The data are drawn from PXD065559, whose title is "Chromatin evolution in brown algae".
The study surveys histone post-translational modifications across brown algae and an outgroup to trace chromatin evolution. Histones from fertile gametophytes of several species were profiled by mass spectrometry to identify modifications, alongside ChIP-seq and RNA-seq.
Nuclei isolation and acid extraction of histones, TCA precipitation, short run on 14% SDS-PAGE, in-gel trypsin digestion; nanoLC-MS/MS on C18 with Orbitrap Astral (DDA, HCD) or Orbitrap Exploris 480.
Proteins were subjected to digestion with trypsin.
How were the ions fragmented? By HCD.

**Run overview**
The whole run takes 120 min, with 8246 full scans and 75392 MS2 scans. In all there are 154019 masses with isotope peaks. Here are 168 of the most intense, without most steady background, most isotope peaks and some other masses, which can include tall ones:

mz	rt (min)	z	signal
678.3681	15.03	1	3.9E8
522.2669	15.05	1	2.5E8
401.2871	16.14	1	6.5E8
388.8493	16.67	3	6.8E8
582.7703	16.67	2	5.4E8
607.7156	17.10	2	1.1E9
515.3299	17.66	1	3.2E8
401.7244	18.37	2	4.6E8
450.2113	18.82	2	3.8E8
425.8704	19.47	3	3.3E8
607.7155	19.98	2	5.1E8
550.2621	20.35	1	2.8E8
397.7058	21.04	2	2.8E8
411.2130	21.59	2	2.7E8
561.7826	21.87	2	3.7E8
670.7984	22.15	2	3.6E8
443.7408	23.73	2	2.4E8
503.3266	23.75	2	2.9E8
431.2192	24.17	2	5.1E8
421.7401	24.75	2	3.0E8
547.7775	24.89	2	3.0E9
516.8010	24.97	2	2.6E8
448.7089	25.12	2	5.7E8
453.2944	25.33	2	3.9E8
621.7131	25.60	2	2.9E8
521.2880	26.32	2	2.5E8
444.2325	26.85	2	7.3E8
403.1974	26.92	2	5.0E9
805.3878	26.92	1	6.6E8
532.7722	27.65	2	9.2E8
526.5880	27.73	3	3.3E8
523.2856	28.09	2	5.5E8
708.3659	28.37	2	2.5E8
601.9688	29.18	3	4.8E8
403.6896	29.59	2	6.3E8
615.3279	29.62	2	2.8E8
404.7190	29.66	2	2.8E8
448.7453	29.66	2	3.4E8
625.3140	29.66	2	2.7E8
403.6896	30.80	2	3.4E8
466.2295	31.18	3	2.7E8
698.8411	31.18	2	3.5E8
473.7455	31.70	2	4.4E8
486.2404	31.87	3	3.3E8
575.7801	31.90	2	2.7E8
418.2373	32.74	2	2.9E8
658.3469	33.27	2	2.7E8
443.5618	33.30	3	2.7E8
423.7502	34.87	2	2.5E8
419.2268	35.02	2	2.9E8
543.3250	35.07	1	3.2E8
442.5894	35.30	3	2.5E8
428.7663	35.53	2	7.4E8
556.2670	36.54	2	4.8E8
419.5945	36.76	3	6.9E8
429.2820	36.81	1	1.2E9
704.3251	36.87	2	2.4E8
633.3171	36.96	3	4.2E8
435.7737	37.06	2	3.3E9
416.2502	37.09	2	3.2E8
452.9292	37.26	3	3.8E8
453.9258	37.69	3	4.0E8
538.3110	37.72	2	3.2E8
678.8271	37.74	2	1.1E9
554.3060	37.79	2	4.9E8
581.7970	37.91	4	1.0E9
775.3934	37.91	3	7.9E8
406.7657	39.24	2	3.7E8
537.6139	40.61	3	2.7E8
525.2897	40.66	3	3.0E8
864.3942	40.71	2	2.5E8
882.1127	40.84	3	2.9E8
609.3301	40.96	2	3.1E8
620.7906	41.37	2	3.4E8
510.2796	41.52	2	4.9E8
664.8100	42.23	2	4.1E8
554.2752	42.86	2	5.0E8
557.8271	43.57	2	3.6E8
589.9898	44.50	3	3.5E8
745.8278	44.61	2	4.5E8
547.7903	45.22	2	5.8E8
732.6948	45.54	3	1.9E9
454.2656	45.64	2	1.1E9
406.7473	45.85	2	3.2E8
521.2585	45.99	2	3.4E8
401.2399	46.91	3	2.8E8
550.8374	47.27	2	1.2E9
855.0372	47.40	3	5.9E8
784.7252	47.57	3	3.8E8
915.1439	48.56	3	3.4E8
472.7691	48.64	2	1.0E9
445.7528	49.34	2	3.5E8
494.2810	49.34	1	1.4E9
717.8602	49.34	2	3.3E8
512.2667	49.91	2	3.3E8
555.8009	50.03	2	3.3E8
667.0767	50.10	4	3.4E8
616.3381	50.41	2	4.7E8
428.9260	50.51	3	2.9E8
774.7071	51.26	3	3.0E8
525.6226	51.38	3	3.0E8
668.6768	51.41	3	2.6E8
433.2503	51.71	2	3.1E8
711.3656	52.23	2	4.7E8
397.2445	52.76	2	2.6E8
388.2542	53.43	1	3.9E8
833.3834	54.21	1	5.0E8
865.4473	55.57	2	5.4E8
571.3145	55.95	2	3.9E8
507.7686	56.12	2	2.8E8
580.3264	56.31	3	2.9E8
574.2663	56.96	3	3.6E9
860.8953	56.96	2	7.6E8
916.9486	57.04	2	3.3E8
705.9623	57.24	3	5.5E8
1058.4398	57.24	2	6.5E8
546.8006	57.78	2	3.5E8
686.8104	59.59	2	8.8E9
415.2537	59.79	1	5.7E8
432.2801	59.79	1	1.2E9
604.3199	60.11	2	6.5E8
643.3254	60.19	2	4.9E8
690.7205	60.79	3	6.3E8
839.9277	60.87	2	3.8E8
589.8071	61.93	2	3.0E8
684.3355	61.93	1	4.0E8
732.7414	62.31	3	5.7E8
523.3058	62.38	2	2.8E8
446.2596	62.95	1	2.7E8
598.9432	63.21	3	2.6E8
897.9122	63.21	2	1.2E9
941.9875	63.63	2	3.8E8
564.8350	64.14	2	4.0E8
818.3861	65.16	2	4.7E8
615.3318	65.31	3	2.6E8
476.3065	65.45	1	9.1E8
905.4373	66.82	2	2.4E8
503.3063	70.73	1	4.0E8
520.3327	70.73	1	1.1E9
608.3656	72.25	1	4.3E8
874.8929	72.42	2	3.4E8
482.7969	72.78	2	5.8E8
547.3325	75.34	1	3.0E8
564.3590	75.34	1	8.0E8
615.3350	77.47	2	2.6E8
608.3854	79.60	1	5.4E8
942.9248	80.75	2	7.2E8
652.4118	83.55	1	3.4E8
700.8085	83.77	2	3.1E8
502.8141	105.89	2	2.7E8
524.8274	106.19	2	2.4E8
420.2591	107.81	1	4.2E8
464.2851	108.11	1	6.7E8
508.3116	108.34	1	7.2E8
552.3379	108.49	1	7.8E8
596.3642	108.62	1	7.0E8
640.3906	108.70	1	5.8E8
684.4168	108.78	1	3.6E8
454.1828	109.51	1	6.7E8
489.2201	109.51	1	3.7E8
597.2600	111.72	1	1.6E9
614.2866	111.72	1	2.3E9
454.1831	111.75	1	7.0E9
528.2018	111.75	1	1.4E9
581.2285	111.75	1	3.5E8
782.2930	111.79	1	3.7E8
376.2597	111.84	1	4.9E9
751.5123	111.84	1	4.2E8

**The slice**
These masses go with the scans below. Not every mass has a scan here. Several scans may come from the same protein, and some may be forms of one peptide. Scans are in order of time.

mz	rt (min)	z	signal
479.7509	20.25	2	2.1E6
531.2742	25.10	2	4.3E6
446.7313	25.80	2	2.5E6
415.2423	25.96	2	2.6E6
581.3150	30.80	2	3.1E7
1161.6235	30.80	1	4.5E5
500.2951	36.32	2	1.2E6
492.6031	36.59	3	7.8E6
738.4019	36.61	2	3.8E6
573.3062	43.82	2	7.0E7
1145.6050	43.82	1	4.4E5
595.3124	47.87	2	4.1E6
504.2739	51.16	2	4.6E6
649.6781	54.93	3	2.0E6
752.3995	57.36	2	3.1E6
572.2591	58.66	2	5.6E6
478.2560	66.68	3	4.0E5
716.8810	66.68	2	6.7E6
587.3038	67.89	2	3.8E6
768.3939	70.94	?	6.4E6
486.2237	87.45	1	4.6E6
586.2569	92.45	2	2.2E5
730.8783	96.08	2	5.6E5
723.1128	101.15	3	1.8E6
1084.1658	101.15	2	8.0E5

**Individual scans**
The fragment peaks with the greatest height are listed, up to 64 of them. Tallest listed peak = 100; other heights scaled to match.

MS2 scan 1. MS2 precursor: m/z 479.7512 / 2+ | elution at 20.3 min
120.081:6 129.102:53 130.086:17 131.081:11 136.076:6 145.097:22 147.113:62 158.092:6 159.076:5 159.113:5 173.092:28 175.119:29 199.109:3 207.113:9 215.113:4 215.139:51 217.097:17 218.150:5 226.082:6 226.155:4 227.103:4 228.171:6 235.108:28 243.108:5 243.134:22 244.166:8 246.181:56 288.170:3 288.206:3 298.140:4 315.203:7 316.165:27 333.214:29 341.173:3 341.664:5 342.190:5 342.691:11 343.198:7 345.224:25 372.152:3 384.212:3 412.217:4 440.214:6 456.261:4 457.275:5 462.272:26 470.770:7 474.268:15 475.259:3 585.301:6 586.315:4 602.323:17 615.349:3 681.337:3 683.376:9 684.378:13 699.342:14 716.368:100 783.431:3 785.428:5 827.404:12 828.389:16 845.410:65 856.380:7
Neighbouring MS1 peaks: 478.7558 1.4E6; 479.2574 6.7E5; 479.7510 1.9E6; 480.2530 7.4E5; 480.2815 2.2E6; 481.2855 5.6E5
Interpretation: IENQEGIR
Assignment confidence: near certain, 99%
Ion assignments:
y6 716.368
y7 845.410
a2 215.139
y1 175.119
y3 345.224
b2 243.134
y5 602.323
y7-NH3 828.389
y4 474.268
y6-NH3 699.342
y7-H2O 827.404
y1-NH3 158.092
y5-NH3 585.301
internal NQ 243.108
internal NQ-CO 215.113
y4-H2O 456.261
internal ENQ 372.152
y2 288.206

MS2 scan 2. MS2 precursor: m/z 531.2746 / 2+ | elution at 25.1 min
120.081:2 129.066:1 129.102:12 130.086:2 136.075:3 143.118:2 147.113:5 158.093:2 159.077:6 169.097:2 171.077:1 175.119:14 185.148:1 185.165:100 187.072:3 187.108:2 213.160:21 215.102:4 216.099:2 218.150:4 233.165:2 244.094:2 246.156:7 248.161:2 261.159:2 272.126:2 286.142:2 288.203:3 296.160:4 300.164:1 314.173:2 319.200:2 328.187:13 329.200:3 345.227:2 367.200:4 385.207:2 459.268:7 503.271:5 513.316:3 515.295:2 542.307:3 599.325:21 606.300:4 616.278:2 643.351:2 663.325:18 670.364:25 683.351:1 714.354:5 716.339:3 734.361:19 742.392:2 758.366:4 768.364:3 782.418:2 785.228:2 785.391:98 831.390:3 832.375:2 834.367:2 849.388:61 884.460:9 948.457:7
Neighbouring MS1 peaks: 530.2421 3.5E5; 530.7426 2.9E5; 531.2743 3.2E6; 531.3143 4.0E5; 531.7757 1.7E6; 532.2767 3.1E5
Interpretation: LVDAGM[Oxidation]NVAR
Assignment confidence: near certain, 99%
Ion assignments:
a2 185.165
y8-CH4SO 785.391
y8 849.388
y7-CH4SO 670.364
b2 213.160
y6-CH4SO 599.325
y7 734.361
y6 663.325
y1 175.119
b3 328.187
y9-CH4SO 884.460
y2 246.156
y4 459.268
y9 948.457
internal DA-CO 159.077
internal VD 215.102
y5 606.300
y5-CH4SO 542.307
internal DA 187.072
internal VDA 286.142
internal VD-CO 187.108
internal DAG 244.094
y3 345.227
y1-NH3 158.093
internal AG 129.066

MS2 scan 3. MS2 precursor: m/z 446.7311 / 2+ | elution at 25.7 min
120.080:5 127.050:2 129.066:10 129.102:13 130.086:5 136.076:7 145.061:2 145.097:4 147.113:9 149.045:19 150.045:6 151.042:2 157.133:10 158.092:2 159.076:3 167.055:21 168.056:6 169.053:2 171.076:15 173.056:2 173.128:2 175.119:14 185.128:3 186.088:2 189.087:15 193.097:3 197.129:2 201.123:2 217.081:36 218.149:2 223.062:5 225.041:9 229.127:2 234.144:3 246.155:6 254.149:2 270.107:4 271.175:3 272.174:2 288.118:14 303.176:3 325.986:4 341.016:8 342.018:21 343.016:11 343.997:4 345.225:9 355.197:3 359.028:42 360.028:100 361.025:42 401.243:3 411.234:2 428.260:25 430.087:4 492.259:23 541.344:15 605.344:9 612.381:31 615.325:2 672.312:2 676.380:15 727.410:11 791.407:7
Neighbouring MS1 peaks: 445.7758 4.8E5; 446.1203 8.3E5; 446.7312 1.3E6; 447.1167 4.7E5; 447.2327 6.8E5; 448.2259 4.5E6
Interpretation: TDAIM[Oxidation]VAR
Assignment confidence: near certain, 99%
Ion assignments:
b2 217.081
y6-CH4SO 612.381
y4-CH4SO 428.260
y4 492.259
y6 676.380
a2 189.087
y5-CH4SO 541.344
b3 288.118
y1 175.119
y7-CH4SO 727.410
y3 345.225
y5 605.344
y7 791.407
y2 246.155
b3-H2O 270.107
y5-CH4SO++ 271.175
y5++ 303.176
y1-NH3 158.092
y2-NH3 229.127

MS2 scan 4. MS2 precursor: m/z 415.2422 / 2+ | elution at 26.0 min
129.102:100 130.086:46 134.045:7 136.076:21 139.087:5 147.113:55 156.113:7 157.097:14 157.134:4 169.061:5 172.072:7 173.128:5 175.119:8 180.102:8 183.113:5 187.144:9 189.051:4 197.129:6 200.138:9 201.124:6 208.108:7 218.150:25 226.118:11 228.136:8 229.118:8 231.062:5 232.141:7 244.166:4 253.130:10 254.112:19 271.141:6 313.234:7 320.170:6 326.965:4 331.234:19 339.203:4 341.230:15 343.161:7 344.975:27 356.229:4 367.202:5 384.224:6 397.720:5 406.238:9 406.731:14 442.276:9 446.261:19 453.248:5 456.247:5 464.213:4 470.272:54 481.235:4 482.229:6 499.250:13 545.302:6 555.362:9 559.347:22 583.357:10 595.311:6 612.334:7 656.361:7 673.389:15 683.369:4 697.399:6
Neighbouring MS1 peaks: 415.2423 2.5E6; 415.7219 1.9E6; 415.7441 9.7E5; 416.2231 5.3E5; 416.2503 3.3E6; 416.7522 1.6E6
Interpretation: [Formyl]-KNLDLAK
Assignment confidence: very likely, 90%
Ion assignments:
a1 129.102
y1 147.113
y1-NH3 130.086
y2 218.150
y5 559.347
y4 446.261
b2-NH3 254.112
y3 331.234
y6 673.389
parent-NH3++ 406.731
b1 157.097
b4 499.250
b2-H2O 253.130
y2-H2O 200.138
parent-H2O++ 406.238
internal NL 228.136
internal LD 229.118
internal NLD 343.161
y6-NH3 656.361
b5 612.334
b2 271.141
b4-NH3 482.229
b3 384.224
y2-NH3 201.124
b5-NH3 595.311
b3-NH3 367.202
internal NLDL 456.247
a3 356.229
b6 683.369
b4-H2O 481.235

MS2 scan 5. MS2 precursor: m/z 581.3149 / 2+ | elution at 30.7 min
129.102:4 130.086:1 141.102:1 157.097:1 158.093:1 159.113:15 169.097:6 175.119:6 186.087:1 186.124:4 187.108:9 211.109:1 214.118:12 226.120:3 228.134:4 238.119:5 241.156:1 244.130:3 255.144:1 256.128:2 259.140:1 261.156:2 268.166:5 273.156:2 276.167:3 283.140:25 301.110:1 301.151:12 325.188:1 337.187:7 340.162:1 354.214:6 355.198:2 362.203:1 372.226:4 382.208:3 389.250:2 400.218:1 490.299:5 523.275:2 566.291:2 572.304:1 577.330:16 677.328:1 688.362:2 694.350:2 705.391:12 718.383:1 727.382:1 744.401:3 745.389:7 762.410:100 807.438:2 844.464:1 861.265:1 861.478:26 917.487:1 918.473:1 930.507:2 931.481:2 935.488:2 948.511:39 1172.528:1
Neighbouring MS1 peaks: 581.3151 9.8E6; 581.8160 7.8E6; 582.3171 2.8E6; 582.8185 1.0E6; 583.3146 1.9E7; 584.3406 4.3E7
Interpretation: GGVSVGQSTLTR
Assignment confidence: near certain, 99%
Ion assignments:
y7 762.410
y9 948.511
y8 861.478
b4-H2O 283.140
y5 577.330
internal VS-CO 159.113
b4 301.151
b3 214.118
y6 705.391
internal VS 187.108
y7-NH3 745.389
internal VS-H2O 169.097
y1 175.119
y4 490.299
y3-NH3 372.226
internal GV-CO 129.102
a3 186.124
b5-H2O 382.208
internal GVS 244.130
y2 276.167
internal GVS-H2O 226.120
y7-H2O 744.401
y3 389.250
y9-H2O 930.507
a4 273.156
y9-NH3 931.481
y6-NH3 688.362
internal GQ 186.087
internal GV 157.097
parent-H2O++ 572.304
y1-NH3 158.093
b5 400.218
y2-NH3 259.140

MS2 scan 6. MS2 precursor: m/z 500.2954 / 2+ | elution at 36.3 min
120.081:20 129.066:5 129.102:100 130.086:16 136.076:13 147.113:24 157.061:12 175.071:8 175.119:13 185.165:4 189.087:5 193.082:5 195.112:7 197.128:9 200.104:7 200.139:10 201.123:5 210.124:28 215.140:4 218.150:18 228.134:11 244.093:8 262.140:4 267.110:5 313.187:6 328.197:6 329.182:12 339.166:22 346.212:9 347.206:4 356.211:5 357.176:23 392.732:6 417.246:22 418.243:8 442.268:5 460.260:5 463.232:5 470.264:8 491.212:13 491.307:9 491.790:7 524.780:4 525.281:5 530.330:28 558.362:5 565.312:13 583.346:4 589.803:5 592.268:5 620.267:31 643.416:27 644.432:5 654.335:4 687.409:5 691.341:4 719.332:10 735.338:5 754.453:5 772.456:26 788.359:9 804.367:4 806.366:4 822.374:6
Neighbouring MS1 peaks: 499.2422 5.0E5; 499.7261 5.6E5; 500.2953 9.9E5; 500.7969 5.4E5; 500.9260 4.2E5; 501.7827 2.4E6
Interpretation: [Formyl]-AKEILAQAK
Assignment confidence: very likely, 90%
Ion assignments:
y1-H2O 129.102
b2-H2O 210.124
y5 530.330
y6 643.416
y7 772.456
y1 147.113
b3 357.176
b3-H2O 339.166
y4 417.246
y2 218.150
y1-NH3 130.086
a3 329.182
b2 228.134
a2 200.139
y3 346.212
b4 470.264
internal AQ 200.104
y3-H2O 328.197
internal LAQ 313.187
y8-NH3++ 442.268
y2-NH3 201.123
y7-H2O 754.453
b5 583.346

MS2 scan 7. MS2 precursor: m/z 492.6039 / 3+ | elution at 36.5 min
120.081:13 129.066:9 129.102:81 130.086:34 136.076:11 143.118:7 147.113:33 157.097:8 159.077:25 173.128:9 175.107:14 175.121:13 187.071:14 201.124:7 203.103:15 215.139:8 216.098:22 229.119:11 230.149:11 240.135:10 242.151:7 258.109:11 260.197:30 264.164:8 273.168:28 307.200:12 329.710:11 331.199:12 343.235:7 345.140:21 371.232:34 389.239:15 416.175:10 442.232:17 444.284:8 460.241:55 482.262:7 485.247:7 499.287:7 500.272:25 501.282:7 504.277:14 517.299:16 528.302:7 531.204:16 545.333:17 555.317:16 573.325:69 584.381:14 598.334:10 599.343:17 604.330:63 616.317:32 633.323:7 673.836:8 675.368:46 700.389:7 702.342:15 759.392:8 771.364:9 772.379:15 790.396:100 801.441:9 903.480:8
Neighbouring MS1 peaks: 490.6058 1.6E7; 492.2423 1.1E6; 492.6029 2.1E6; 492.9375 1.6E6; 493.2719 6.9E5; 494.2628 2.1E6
Interpretation: TTKEIIDASQELK
Assignment confidence: near certain, 99%
Ion assignments:
y7 790.396
y1-H2O 129.102
b5 573.325
y5 604.330
b4 460.241
y6 675.368
y1-NH3 130.086
y3-H2O 371.232
y1 147.113
y2 260.197
internal AS 159.077
y4-NH3 500.272
internal SQ 216.098
internal SQE 345.140
b4-H2O 442.232
a5 545.333
y4 517.299
b5-H2O 555.317
y3 389.239
b2 203.103
y7-H2O 772.379
internal DA 187.071
a2 175.107
b3 331.199
internal QE 258.109
internal TK 230.149
internal ID 229.119
internal ASQE 416.175
b7 801.441
b3-H2O++ 157.097
y8 903.480
internal ID-CO 201.124
y4-H2O 499.287

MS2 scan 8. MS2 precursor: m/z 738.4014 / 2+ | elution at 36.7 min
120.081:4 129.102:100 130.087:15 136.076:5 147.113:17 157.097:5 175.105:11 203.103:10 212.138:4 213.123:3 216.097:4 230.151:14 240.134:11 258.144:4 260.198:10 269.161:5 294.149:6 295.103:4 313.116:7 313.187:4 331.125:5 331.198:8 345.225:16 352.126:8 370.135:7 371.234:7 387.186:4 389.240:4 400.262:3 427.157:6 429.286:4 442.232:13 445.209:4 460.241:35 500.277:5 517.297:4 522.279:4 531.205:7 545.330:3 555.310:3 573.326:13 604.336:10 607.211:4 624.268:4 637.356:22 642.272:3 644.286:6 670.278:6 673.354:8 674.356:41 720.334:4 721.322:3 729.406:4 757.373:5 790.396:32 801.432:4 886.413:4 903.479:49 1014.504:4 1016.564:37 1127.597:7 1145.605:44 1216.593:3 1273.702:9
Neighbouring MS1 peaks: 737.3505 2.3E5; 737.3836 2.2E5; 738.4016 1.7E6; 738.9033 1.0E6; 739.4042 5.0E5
Same neutral mass as scan 7, at another charge and at about the same time. Recurring here: scan 7's b7, y1, y2, y3, y4, y5, y7 and y8.
Interpretation: TTKEIIDASQELK
Assignment confidence: near certain, 99%
Ion assignments:
y1-H2O 129.102
y8 903.479
y10 1145.605
y9 1016.564
b4 460.241
y7 790.396
y11++ 637.356
y1 147.113
y1-NH3 130.087
internal TK 230.151
b5 573.326
b4-H2O 442.232
internal KE-H2O 240.134
y5 604.336
y2 260.198
b2 203.103
y11 1273.702
b3 331.198
y3-H2O 371.234
y10-H2O 1127.597
y4-NH3 500.277
b3-H2O 313.187
y3 389.240
internal TK-H2O 212.138
internal SQ 216.097
internal KE 258.144
y7-NH3++ 387.186
b7 801.432
y4 517.297
a5 545.330
b5-H2O 555.310

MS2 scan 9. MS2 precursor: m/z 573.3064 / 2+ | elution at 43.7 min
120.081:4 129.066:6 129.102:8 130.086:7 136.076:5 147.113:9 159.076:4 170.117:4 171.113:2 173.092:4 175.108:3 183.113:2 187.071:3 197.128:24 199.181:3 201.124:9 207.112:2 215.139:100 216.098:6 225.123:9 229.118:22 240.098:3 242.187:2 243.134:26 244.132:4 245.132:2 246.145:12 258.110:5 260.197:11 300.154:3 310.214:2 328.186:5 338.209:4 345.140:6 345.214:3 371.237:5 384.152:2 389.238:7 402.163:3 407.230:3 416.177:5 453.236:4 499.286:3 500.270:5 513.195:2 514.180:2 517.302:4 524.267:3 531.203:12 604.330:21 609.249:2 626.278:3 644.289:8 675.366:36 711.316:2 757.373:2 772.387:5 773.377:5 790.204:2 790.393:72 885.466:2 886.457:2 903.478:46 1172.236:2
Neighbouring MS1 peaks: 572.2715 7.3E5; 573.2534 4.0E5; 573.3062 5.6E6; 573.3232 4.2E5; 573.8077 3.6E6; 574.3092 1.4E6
Against scan 8, the neutral mass is about 330.19 Da lighter. The peaks in common include scan 8's y1, y2, y3, y4, y5, y7 and y8. Moved by the same mass: that scan's b5 to 243.134 (b2 here).
Interpretation: EIIDASQELK
Assignment confidence: near certain, 99%
Ion assignments:
a2 215.139
y7 790.393
y8 903.478
y6 675.366
b2 243.134
internal ID 229.118
y5 604.330
y2 260.197
y1 147.113
internal ID-CO 201.124
b2-H2O 225.123
y1-H2O 129.102
y3 389.238
y1-NH3 130.086
internal SQE 345.140
internal SQ 216.098
y7-H2O 772.387
internal QE 258.110
internal ASQE 416.177
y4-NH3 500.270
b4-H2O 453.236
y4 517.302
internal AS 159.076
b3-H2O 338.209
internal QE-H2O 240.098
internal DA 187.071
internal DASQ 402.163
internal IDA 300.154
y4-H2O 499.286
b5-H2O 524.267
b7 757.373
y8-NH3 886.457
y8-H2O 885.466
y2-H2O 242.187

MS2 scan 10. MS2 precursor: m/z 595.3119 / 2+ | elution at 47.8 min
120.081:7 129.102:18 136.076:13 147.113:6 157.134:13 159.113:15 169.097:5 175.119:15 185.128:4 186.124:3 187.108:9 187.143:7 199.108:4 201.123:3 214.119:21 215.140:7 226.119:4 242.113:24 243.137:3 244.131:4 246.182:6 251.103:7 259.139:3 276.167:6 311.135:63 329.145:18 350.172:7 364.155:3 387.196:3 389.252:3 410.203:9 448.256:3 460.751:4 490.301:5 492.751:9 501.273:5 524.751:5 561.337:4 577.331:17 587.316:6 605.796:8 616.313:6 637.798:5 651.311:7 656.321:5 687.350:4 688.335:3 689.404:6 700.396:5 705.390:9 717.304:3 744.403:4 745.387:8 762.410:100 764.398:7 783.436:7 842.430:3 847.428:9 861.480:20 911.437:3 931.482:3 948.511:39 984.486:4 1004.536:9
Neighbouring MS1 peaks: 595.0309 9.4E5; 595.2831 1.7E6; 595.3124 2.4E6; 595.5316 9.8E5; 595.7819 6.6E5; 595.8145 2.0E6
Relative to scan 5, the neutral mass is about 27.99 Da heavier. The peaks in common include that scan's y2, y3, y4, y5, y6, y7, y8 and y9. Shifted by that mass: scan 5's b3 to 242.113, b4 to 329.145.
Interpretation: [Formyl]-GGVSVGQSTLTR
Assignment confidence: very likely, 85%
Ion assignments:
y7 762.410
b4-H2O 311.135
y9 948.511
b3 242.113
a3 214.119
y8 861.480
b4 329.145
y5 577.331
internal VS-CO 159.113
y1 175.119
y6 705.390
b5-H2O 410.203
internal VS 187.108
y7-NH3 745.387
internal TL-CO 187.143
internal TL 215.140
y2 276.167
y4 490.301
internal VS-H2O 169.097
internal GVS-H2O 226.119
y7-H2O 744.403
internal GVS 244.131
y2-NH3 259.139
y9-NH3 931.482
y3 389.252

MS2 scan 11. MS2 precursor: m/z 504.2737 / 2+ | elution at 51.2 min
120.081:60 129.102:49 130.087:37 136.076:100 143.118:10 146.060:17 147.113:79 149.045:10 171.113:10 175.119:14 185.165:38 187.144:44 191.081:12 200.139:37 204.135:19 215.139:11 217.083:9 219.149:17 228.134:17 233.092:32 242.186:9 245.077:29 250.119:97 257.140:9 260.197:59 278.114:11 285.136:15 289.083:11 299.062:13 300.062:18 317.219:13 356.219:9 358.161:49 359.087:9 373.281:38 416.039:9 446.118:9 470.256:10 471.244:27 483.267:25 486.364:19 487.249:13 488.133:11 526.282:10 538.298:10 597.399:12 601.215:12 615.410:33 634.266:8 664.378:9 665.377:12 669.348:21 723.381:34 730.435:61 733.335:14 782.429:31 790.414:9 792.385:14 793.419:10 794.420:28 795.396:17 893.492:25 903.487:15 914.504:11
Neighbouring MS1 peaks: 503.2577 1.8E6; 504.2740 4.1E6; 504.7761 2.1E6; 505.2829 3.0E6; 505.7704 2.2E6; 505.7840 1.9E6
Interpretation: NYDEILLK
Assignment confidence: near certain, 99%
Ion assignments:
imm Y 136.076
a2 250.119
y1 147.113
y6 730.435
y2 260.197
y1-H2O 129.102
internal DEI 358.161
y3 373.281
y1-NH3 130.087
y5 615.410
internal DEIL 471.244
y7 893.492
y4 486.364
y5-H2O 597.399
b2 278.114
internal EIL 356.219
y2-H2O 242.186

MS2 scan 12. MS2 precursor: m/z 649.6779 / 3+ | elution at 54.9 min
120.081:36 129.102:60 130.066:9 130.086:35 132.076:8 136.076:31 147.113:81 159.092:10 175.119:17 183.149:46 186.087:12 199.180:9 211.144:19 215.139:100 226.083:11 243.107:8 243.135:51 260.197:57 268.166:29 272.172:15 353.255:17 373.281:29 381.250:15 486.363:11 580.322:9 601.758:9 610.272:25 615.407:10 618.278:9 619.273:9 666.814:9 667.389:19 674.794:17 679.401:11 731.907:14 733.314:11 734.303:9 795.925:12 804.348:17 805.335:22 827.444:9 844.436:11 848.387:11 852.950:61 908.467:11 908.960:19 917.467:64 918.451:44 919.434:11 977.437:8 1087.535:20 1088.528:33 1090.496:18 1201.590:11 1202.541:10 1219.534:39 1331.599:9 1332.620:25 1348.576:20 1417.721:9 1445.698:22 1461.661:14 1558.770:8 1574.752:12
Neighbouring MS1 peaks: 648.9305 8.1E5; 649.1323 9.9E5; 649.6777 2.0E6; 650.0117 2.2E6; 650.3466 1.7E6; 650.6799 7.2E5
Relative to scan 11, this peptide measures about 939.48 Da heavier. Shared peaks include scan 11's y1, y2, y3, y4 and y5.
Interpretation: IENQEGIRNYDEILLK
Assignment confidence: near certain, 99%
Ion assignments:
a2 215.139
y1 147.113
y15++ 917.467
y14++ 852.950
y1-H2O 129.102
y2 260.197
b2 243.135
y1-NH3 130.086
imm Y 136.076
y3 373.281
b11 1332.620
y15-NH3++ 908.960
b12 1461.661
y12++ 731.907
b13 1574.752
y13++ 795.925
y4 486.363
y14-NH3++ 844.436
y15-H2O++ 908.467
y5 615.407
b11++ 666.814
internal NQ 243.107

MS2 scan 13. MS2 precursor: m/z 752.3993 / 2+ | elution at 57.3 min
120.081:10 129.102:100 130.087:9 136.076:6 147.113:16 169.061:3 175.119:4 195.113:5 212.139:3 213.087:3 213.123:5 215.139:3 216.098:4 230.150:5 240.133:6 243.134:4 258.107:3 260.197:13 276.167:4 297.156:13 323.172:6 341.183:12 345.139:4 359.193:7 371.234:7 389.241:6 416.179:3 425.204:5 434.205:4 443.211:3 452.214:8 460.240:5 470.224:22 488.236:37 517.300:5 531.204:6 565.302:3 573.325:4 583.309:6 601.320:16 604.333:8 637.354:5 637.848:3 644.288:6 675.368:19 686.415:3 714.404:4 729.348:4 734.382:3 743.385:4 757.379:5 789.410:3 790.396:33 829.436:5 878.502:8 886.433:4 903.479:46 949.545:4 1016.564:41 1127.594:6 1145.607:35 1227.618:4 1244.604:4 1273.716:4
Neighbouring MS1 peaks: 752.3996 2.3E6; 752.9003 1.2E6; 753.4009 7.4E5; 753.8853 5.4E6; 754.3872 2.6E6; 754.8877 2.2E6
Relative to scan 7, this peptide measures about 27.99 Da heavier. The peaks in common include scan 7's y1, y2, y3, y4, y5, y6, y7 and y8. Shifted by that mass: scan 7's b3 to 359.193, b4 to 488.236, b5 to 601.320, b7 to 829.436.
Interpretation: [Formyl]-TTKEIIDASQELK
Assignment confidence: very likely, 90%
Ion assignments:
y1-H2O 129.102
y8 903.479
y9 1016.564
b4 488.236
y10 1145.607
y7 790.396
b4-H2O 470.224
y6 675.368
y1 147.113
b5 601.320
y2 260.197
b3-H2O 341.183
y1-NH3 130.087
y5 604.333
b3 359.193
y3-H2O 371.234
y3 389.241
y10-H2O 1127.594
b5-H2O 583.309
y11++ 637.354
b7 829.436
internal TK 230.150
a4 460.240
y4 517.300
internal SQ 216.098
b6 714.404
internal SQE 345.139
a5 573.325
b11 1244.604
internal EI 243.134
internal TK-H2O 212.139
b2-H2O 213.087
internal QE 258.107
internal ASQE 416.179
internal EI-CO 215.139

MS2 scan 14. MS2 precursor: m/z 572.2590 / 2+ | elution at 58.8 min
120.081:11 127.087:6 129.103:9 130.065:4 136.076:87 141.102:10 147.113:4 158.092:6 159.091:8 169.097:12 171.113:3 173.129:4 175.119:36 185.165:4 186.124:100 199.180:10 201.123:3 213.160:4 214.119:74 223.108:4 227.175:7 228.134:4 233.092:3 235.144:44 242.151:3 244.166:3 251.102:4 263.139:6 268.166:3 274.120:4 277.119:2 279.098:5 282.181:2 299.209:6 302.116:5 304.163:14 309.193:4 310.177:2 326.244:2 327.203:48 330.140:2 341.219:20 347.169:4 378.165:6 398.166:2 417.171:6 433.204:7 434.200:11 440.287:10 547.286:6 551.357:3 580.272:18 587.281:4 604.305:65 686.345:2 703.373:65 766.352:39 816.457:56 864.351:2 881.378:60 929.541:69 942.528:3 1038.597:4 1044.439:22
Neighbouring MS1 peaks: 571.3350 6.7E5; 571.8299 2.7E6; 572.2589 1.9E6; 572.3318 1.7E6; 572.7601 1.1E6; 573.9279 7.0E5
Interpretation: VYDWFEER
Assignment confidence: near certain, 99%
Ion assignments:
imm Y 136.076
y6 881.378
a2 235.144
y5 766.352
y1 175.119
y7 1044.439
y4 580.272
y2 304.163
imm F 120.081
imm W 159.091
y3 433.204
y1-NH3 158.092
b2 263.139
b3 378.165
y6-NH3 864.351

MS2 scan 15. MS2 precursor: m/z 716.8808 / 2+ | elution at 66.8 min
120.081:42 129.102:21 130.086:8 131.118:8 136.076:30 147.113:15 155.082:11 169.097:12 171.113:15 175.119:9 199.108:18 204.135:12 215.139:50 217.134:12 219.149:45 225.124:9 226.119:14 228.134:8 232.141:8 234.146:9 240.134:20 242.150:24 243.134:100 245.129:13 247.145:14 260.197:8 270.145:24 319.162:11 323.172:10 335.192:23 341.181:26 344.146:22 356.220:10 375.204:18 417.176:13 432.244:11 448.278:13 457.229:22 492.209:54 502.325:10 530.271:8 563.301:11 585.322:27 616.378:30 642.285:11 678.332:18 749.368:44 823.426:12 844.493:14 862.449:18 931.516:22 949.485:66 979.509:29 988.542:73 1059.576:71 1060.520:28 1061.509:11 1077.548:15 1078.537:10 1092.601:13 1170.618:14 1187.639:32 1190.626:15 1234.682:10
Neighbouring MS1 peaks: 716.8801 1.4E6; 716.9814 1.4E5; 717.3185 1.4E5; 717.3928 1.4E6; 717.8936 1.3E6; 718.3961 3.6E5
Interpretation: LEIQSIADDITSK
Assignment confidence: near certain, 99%
Ion assignments:
b2 243.134
y9 949.485
a2 215.139
y7 749.368
y10-NH3 1060.520
y3 335.192
internal DDI 344.146
y1-H2O 129.102
y8 862.449
y6 678.332
y11 1190.626
y10 1077.548
y1 147.113
y4 448.278
y5 563.301
b3 356.220
y2 234.146
b2-H2O 225.124
y10-H2O++ 530.271
y1-NH3 130.086

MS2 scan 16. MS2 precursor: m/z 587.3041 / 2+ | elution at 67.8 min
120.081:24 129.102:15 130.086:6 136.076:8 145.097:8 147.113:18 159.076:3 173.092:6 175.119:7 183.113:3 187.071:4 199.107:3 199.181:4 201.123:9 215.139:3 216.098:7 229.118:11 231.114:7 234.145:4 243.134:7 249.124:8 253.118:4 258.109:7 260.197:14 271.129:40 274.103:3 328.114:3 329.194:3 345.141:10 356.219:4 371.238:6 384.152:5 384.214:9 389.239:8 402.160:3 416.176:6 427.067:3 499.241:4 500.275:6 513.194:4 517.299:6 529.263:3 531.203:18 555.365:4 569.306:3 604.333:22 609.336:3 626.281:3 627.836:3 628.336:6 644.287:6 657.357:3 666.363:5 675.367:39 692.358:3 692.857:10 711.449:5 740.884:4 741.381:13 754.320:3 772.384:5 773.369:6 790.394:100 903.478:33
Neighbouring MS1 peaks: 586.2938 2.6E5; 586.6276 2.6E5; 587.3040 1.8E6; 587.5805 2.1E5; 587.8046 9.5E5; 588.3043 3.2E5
Relative to scan 9, this peptide measures about 28.00 Da heavier. The peaks in common include that scan's y1, y2, y3, y4, y5, y6, y7 and y8. Shifted by that mass: that scan's b2 to 271.129.
Interpretation: [Formyl]-EIIDASQELK
Assignment confidence: very likely, 85%
Ion assignments:
y7 790.394
b2 271.129
y6 675.367
y8 903.478
y5 604.333
y1 147.113
y1-H2O 129.102
y2 260.197
internal ID 229.118
internal SQE 345.141
internal ID-CO 201.123
b3 384.214
y3 389.239
internal QE 258.109
a2 243.134
internal SQ 216.098
y1-NH3 130.086
internal ASQE 416.176
y4 517.299
y4-NH3 500.275
y7-NH3 773.369
y7-H2O 772.384
internal DA 187.071
a3 356.219
b2-H2O 253.118
b4 499.241
internal DASQ 402.160
internal AS 159.076
y6-H2O 657.357
internal DAS 274.103

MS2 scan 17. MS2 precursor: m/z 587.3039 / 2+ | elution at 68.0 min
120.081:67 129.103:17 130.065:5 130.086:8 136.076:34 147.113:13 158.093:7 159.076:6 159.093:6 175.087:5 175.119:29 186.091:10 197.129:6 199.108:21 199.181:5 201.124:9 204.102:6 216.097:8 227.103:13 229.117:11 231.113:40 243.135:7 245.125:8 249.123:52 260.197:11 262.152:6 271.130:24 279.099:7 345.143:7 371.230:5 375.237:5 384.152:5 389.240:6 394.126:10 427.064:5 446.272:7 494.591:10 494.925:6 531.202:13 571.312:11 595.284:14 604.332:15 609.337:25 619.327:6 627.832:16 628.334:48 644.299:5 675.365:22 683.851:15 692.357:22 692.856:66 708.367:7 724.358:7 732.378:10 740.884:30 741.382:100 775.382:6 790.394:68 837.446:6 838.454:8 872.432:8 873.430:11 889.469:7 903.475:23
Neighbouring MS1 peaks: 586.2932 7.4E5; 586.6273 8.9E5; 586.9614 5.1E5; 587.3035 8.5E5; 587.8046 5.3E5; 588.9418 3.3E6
The same precursor as scan 16 and at about the same time. Shared peaks include that scan's b2, y1, y2, y3, y5, y6, y7 and y8.
Interpretation: [Formyl]-EIIDASQELK
Assignment confidence: very likely, 85%
Ion assignments:
y7 790.394
b2 271.130
y8 903.475
y6 675.365
y1-H2O 129.103
y5 604.332
y1 147.113
y2 260.197
y1-NH3 130.086
a2 243.135
y3 389.240
y3-H2O 371.230

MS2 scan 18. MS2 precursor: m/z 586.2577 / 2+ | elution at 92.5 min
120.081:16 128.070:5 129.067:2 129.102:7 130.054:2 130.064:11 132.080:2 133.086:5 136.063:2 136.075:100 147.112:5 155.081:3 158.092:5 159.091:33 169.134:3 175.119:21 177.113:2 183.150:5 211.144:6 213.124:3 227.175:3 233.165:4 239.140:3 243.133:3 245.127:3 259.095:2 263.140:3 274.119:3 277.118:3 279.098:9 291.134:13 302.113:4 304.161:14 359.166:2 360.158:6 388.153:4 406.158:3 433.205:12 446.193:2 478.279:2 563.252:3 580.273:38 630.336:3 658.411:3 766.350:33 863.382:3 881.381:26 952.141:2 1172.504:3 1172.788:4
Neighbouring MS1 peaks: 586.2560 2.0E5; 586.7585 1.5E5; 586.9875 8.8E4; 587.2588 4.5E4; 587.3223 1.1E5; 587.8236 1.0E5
Against scan 14, the neutral mass is about 28.00 Da heavier. The peaks in common include scan 14's y1, y2, y3, y4, y5 and y6. Moved by the same mass: that scan's b2 to 291.134, b3 to 406.158.
Interpretation: [Formyl]-VYDWFEER
Assignment confidence: very likely, 85%
Ion assignments:
imm Y 136.075
y4 580.273
y5 766.350
imm W 159.091
y6 881.381
y1 175.119
imm F 120.081
y2 304.161
b2 291.134
y3 433.205
internal YD 279.098
y1-NH3 158.092
b1 128.070
internal DW 302.113
b3-H2O 388.153
internal FE 277.118
a2 263.140
b3 406.158
internal DW-CO 274.119

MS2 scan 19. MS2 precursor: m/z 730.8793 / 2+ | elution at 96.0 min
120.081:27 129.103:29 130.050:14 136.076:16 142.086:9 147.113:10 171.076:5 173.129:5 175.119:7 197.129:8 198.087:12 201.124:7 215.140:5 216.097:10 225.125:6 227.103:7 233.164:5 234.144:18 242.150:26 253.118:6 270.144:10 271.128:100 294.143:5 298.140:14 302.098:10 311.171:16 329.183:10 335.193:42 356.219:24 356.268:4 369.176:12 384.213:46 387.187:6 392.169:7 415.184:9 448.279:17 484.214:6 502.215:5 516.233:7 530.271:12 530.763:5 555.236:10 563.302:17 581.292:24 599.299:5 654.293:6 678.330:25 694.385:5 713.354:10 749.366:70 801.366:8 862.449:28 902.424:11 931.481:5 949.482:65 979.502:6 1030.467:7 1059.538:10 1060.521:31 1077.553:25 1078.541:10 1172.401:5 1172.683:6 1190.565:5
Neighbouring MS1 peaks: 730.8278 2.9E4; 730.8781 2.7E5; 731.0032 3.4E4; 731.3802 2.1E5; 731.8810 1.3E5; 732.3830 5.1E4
Compared with scan 15, this peptide measures about 28.00 Da heavier. Recurring here: scan 15's y2, y3, y4, y5, y6, y7, y8 and y9. Shifted by that mass: scan 15's b2 to 271.128, b3 to 384.213.
Interpretation: [Formyl]-LEIQSIADDITSK
Assignment confidence: very likely, 90%
Ion assignments:
b2 271.128
y7 749.366
y9 949.482
b3 384.213
y3 335.193
y10-NH3 1060.521
y1-H2O 129.103
y8 862.449
internal IQ 242.150
y6 678.330
b5-H2O 581.292
a3 356.219
y2 234.144
y5 563.302
y4 448.279
internal IQS-H2O 311.171
internal QS-H2O 198.087
y10-H2O++ 530.271
internal IQS 329.183
y10-H2O 1059.538
internal QS 216.097
y1 147.113
internal ADD 302.098
b1 142.086
internal IADD 415.184
internal IT-H2O 197.129
internal SI 201.124
internal SIAD 387.187
b2-H2O 253.118
internal SI-CO 173.129
b5 599.299
internal IT 215.140
y10-NH3++ 530.763

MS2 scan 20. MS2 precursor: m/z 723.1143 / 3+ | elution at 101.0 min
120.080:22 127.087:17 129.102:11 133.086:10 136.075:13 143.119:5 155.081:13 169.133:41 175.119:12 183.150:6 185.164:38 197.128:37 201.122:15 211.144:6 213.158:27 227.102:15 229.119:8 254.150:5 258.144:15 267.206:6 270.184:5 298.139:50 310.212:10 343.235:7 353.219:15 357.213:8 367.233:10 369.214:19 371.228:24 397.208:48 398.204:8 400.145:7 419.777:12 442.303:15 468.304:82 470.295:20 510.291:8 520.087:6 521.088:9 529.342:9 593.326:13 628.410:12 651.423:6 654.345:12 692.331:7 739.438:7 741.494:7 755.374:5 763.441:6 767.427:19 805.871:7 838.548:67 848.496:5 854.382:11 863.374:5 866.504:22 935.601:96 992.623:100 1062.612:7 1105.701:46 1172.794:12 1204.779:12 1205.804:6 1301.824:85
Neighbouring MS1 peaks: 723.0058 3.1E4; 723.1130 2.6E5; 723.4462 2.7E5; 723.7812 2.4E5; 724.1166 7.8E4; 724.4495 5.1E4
Interpretation: IVTGVPEAVPVIGPPIVQLLR
Assignment confidence: near certain, 99%
Ion assignments:
y9 992.623
y8 935.601
y12 1301.824
y8++ 468.304
y7 838.548
internal PEA 298.139
internal VPEA 397.208
y10 1105.701
internal VP-CO 169.133
a2 185.164
internal VP 197.128
b2 213.158
b4 371.228
b9 866.504
b5 470.295
b8 767.427
internal GP-CO 127.087
internal VT 201.122
internal PE 227.102
internal VTG 258.144
a5 442.303
b4-H2O 353.219
internal PEAVPV 593.326
internal GP 155.081
y1 175.119
y7++ 419.777
y5 628.410
y11 1204.779
internal AVPV 367.233
internal PVI 310.212
y4 529.342
internal VTGV 357.213
a4 343.235
b11 1062.612
y6 741.494
y12++ 651.423
internal PI-CO 183.150
internal PI 211.144
internal GVP 254.150

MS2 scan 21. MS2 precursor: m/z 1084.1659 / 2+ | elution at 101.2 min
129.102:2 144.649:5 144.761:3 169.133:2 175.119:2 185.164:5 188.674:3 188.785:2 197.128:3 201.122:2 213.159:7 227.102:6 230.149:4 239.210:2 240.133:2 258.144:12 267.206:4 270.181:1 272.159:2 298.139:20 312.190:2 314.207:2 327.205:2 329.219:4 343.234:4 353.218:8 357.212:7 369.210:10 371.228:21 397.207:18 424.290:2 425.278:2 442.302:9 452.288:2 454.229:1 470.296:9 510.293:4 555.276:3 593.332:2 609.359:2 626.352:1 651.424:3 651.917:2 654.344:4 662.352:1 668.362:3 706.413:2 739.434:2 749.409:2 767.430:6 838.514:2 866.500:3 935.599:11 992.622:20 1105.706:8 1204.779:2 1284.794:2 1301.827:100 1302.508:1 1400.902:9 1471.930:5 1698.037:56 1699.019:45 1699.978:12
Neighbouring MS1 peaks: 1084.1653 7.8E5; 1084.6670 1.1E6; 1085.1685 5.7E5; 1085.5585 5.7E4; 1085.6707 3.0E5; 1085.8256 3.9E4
Same neutral mass as scan 20, at another charge and at about the same time. Recurring here: scan 20's b9, y1, y8, y9, y10, y11, y12 and y12++.
Interpretation: IVTGVPEAVPVIGPPIVQLLR
Assignment confidence: near certain, 99%
Ion assignments:
y12 1301.827
y16 1698.037
b4 371.228
internal PEA 298.139
y9 992.622
internal VPEA 397.207
internal VTG 258.144
y8 935.599
a5 442.302
b5 470.296
y13 1400.902
y10 1105.706
b4-H2O 353.218
internal VTGV 357.212
b2 213.159
internal PE 227.102
b8 767.430
y14 1471.930
a2 185.164
a4 343.234
b9 866.500
y12++ 651.424
internal VP 197.128
b5-H2O 452.288
b3 314.207
y1 175.119
internal VTG-H2O 240.133
y12-NH3 1284.794
y11 1204.779
internal VT 201.122
internal PEAVPV 593.332
internal VP-CO 169.133
b8-H2O 749.409
a8 739.434
internal VIG 270.181

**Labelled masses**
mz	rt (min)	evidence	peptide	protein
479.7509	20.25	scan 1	IENQEGIR	Pyruvate kinase (A0A097IU28)
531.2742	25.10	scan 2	LVDAGM[Oxidation]NVAR	Pyruvate kinase (A0A097IU28)
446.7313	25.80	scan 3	TDAIM[Oxidation]VAR	Pyruvate kinase (A0A097IU28)
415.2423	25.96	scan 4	[Formyl]-KNLDLAK	atpE
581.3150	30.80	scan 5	GGVSVGQSTLTR	petB
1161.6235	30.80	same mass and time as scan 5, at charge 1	GGVSVGQSTLTR	petB
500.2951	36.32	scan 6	[Formyl]-AKEILAQAK	atpE
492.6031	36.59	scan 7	TTKEIIDASQELK	atpE
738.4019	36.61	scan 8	TTKEIIDASQELK	atpE
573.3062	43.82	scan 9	EIIDASQELK	atpE
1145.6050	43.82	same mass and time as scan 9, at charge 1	EIIDASQELK	atpE
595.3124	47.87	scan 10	[Formyl]-GGVSVGQSTLTR	petB
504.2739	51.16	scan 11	NYDEILLK	Pyruvate kinase (A0A097IU28)
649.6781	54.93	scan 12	IENQEGIRNYDEILLK	Pyruvate kinase (A0A097IU28)
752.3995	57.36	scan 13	[Formyl]-TTKEIIDASQELK	atpE
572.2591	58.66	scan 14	VYDWFEER	petB
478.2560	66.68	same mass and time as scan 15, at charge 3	LEIQSIADDITSK	petB
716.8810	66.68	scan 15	LEIQSIADDITSK	petB
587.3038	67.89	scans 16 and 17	[Formyl]-EIIDASQELK	atpE
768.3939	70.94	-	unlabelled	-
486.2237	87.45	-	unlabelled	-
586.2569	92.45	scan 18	[Formyl]-VYDWFEER	petB
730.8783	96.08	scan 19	[Formyl]-LEIQSIADDITSK	petB
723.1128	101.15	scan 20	IVTGVPEAVPVIGPPIVQLLR	petB
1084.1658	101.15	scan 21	IVTGVPEAVPVIGPPIVQLLR	petB

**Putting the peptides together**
- Scans 1, 2, 3, 11 and 12: 5 peptides of Pyruvate kinase (pk, A0A097IU28, Undaria pinnatifida). These scans cover residues 45-54 and 244-267 of its 502 residues.
- Scans 4, 6, 7, 8, 9, 13, 16 and 17: 4 peptides of ATP synthase CF1 subunit epsilon (atpE, A0A6B7IJV6, Scytosiphon promiscuus). These scans cover residues 92-120 of its 132 residues.
- Scans 5, 10, 14, 15, 18, 19, 20 and 21: 4 peptides of Cytochrome b6 (petB, A0A6B7IL21, Scytosiphon promiscuus). These scans cover residues 4-24 and 150-182 of its 215 residues.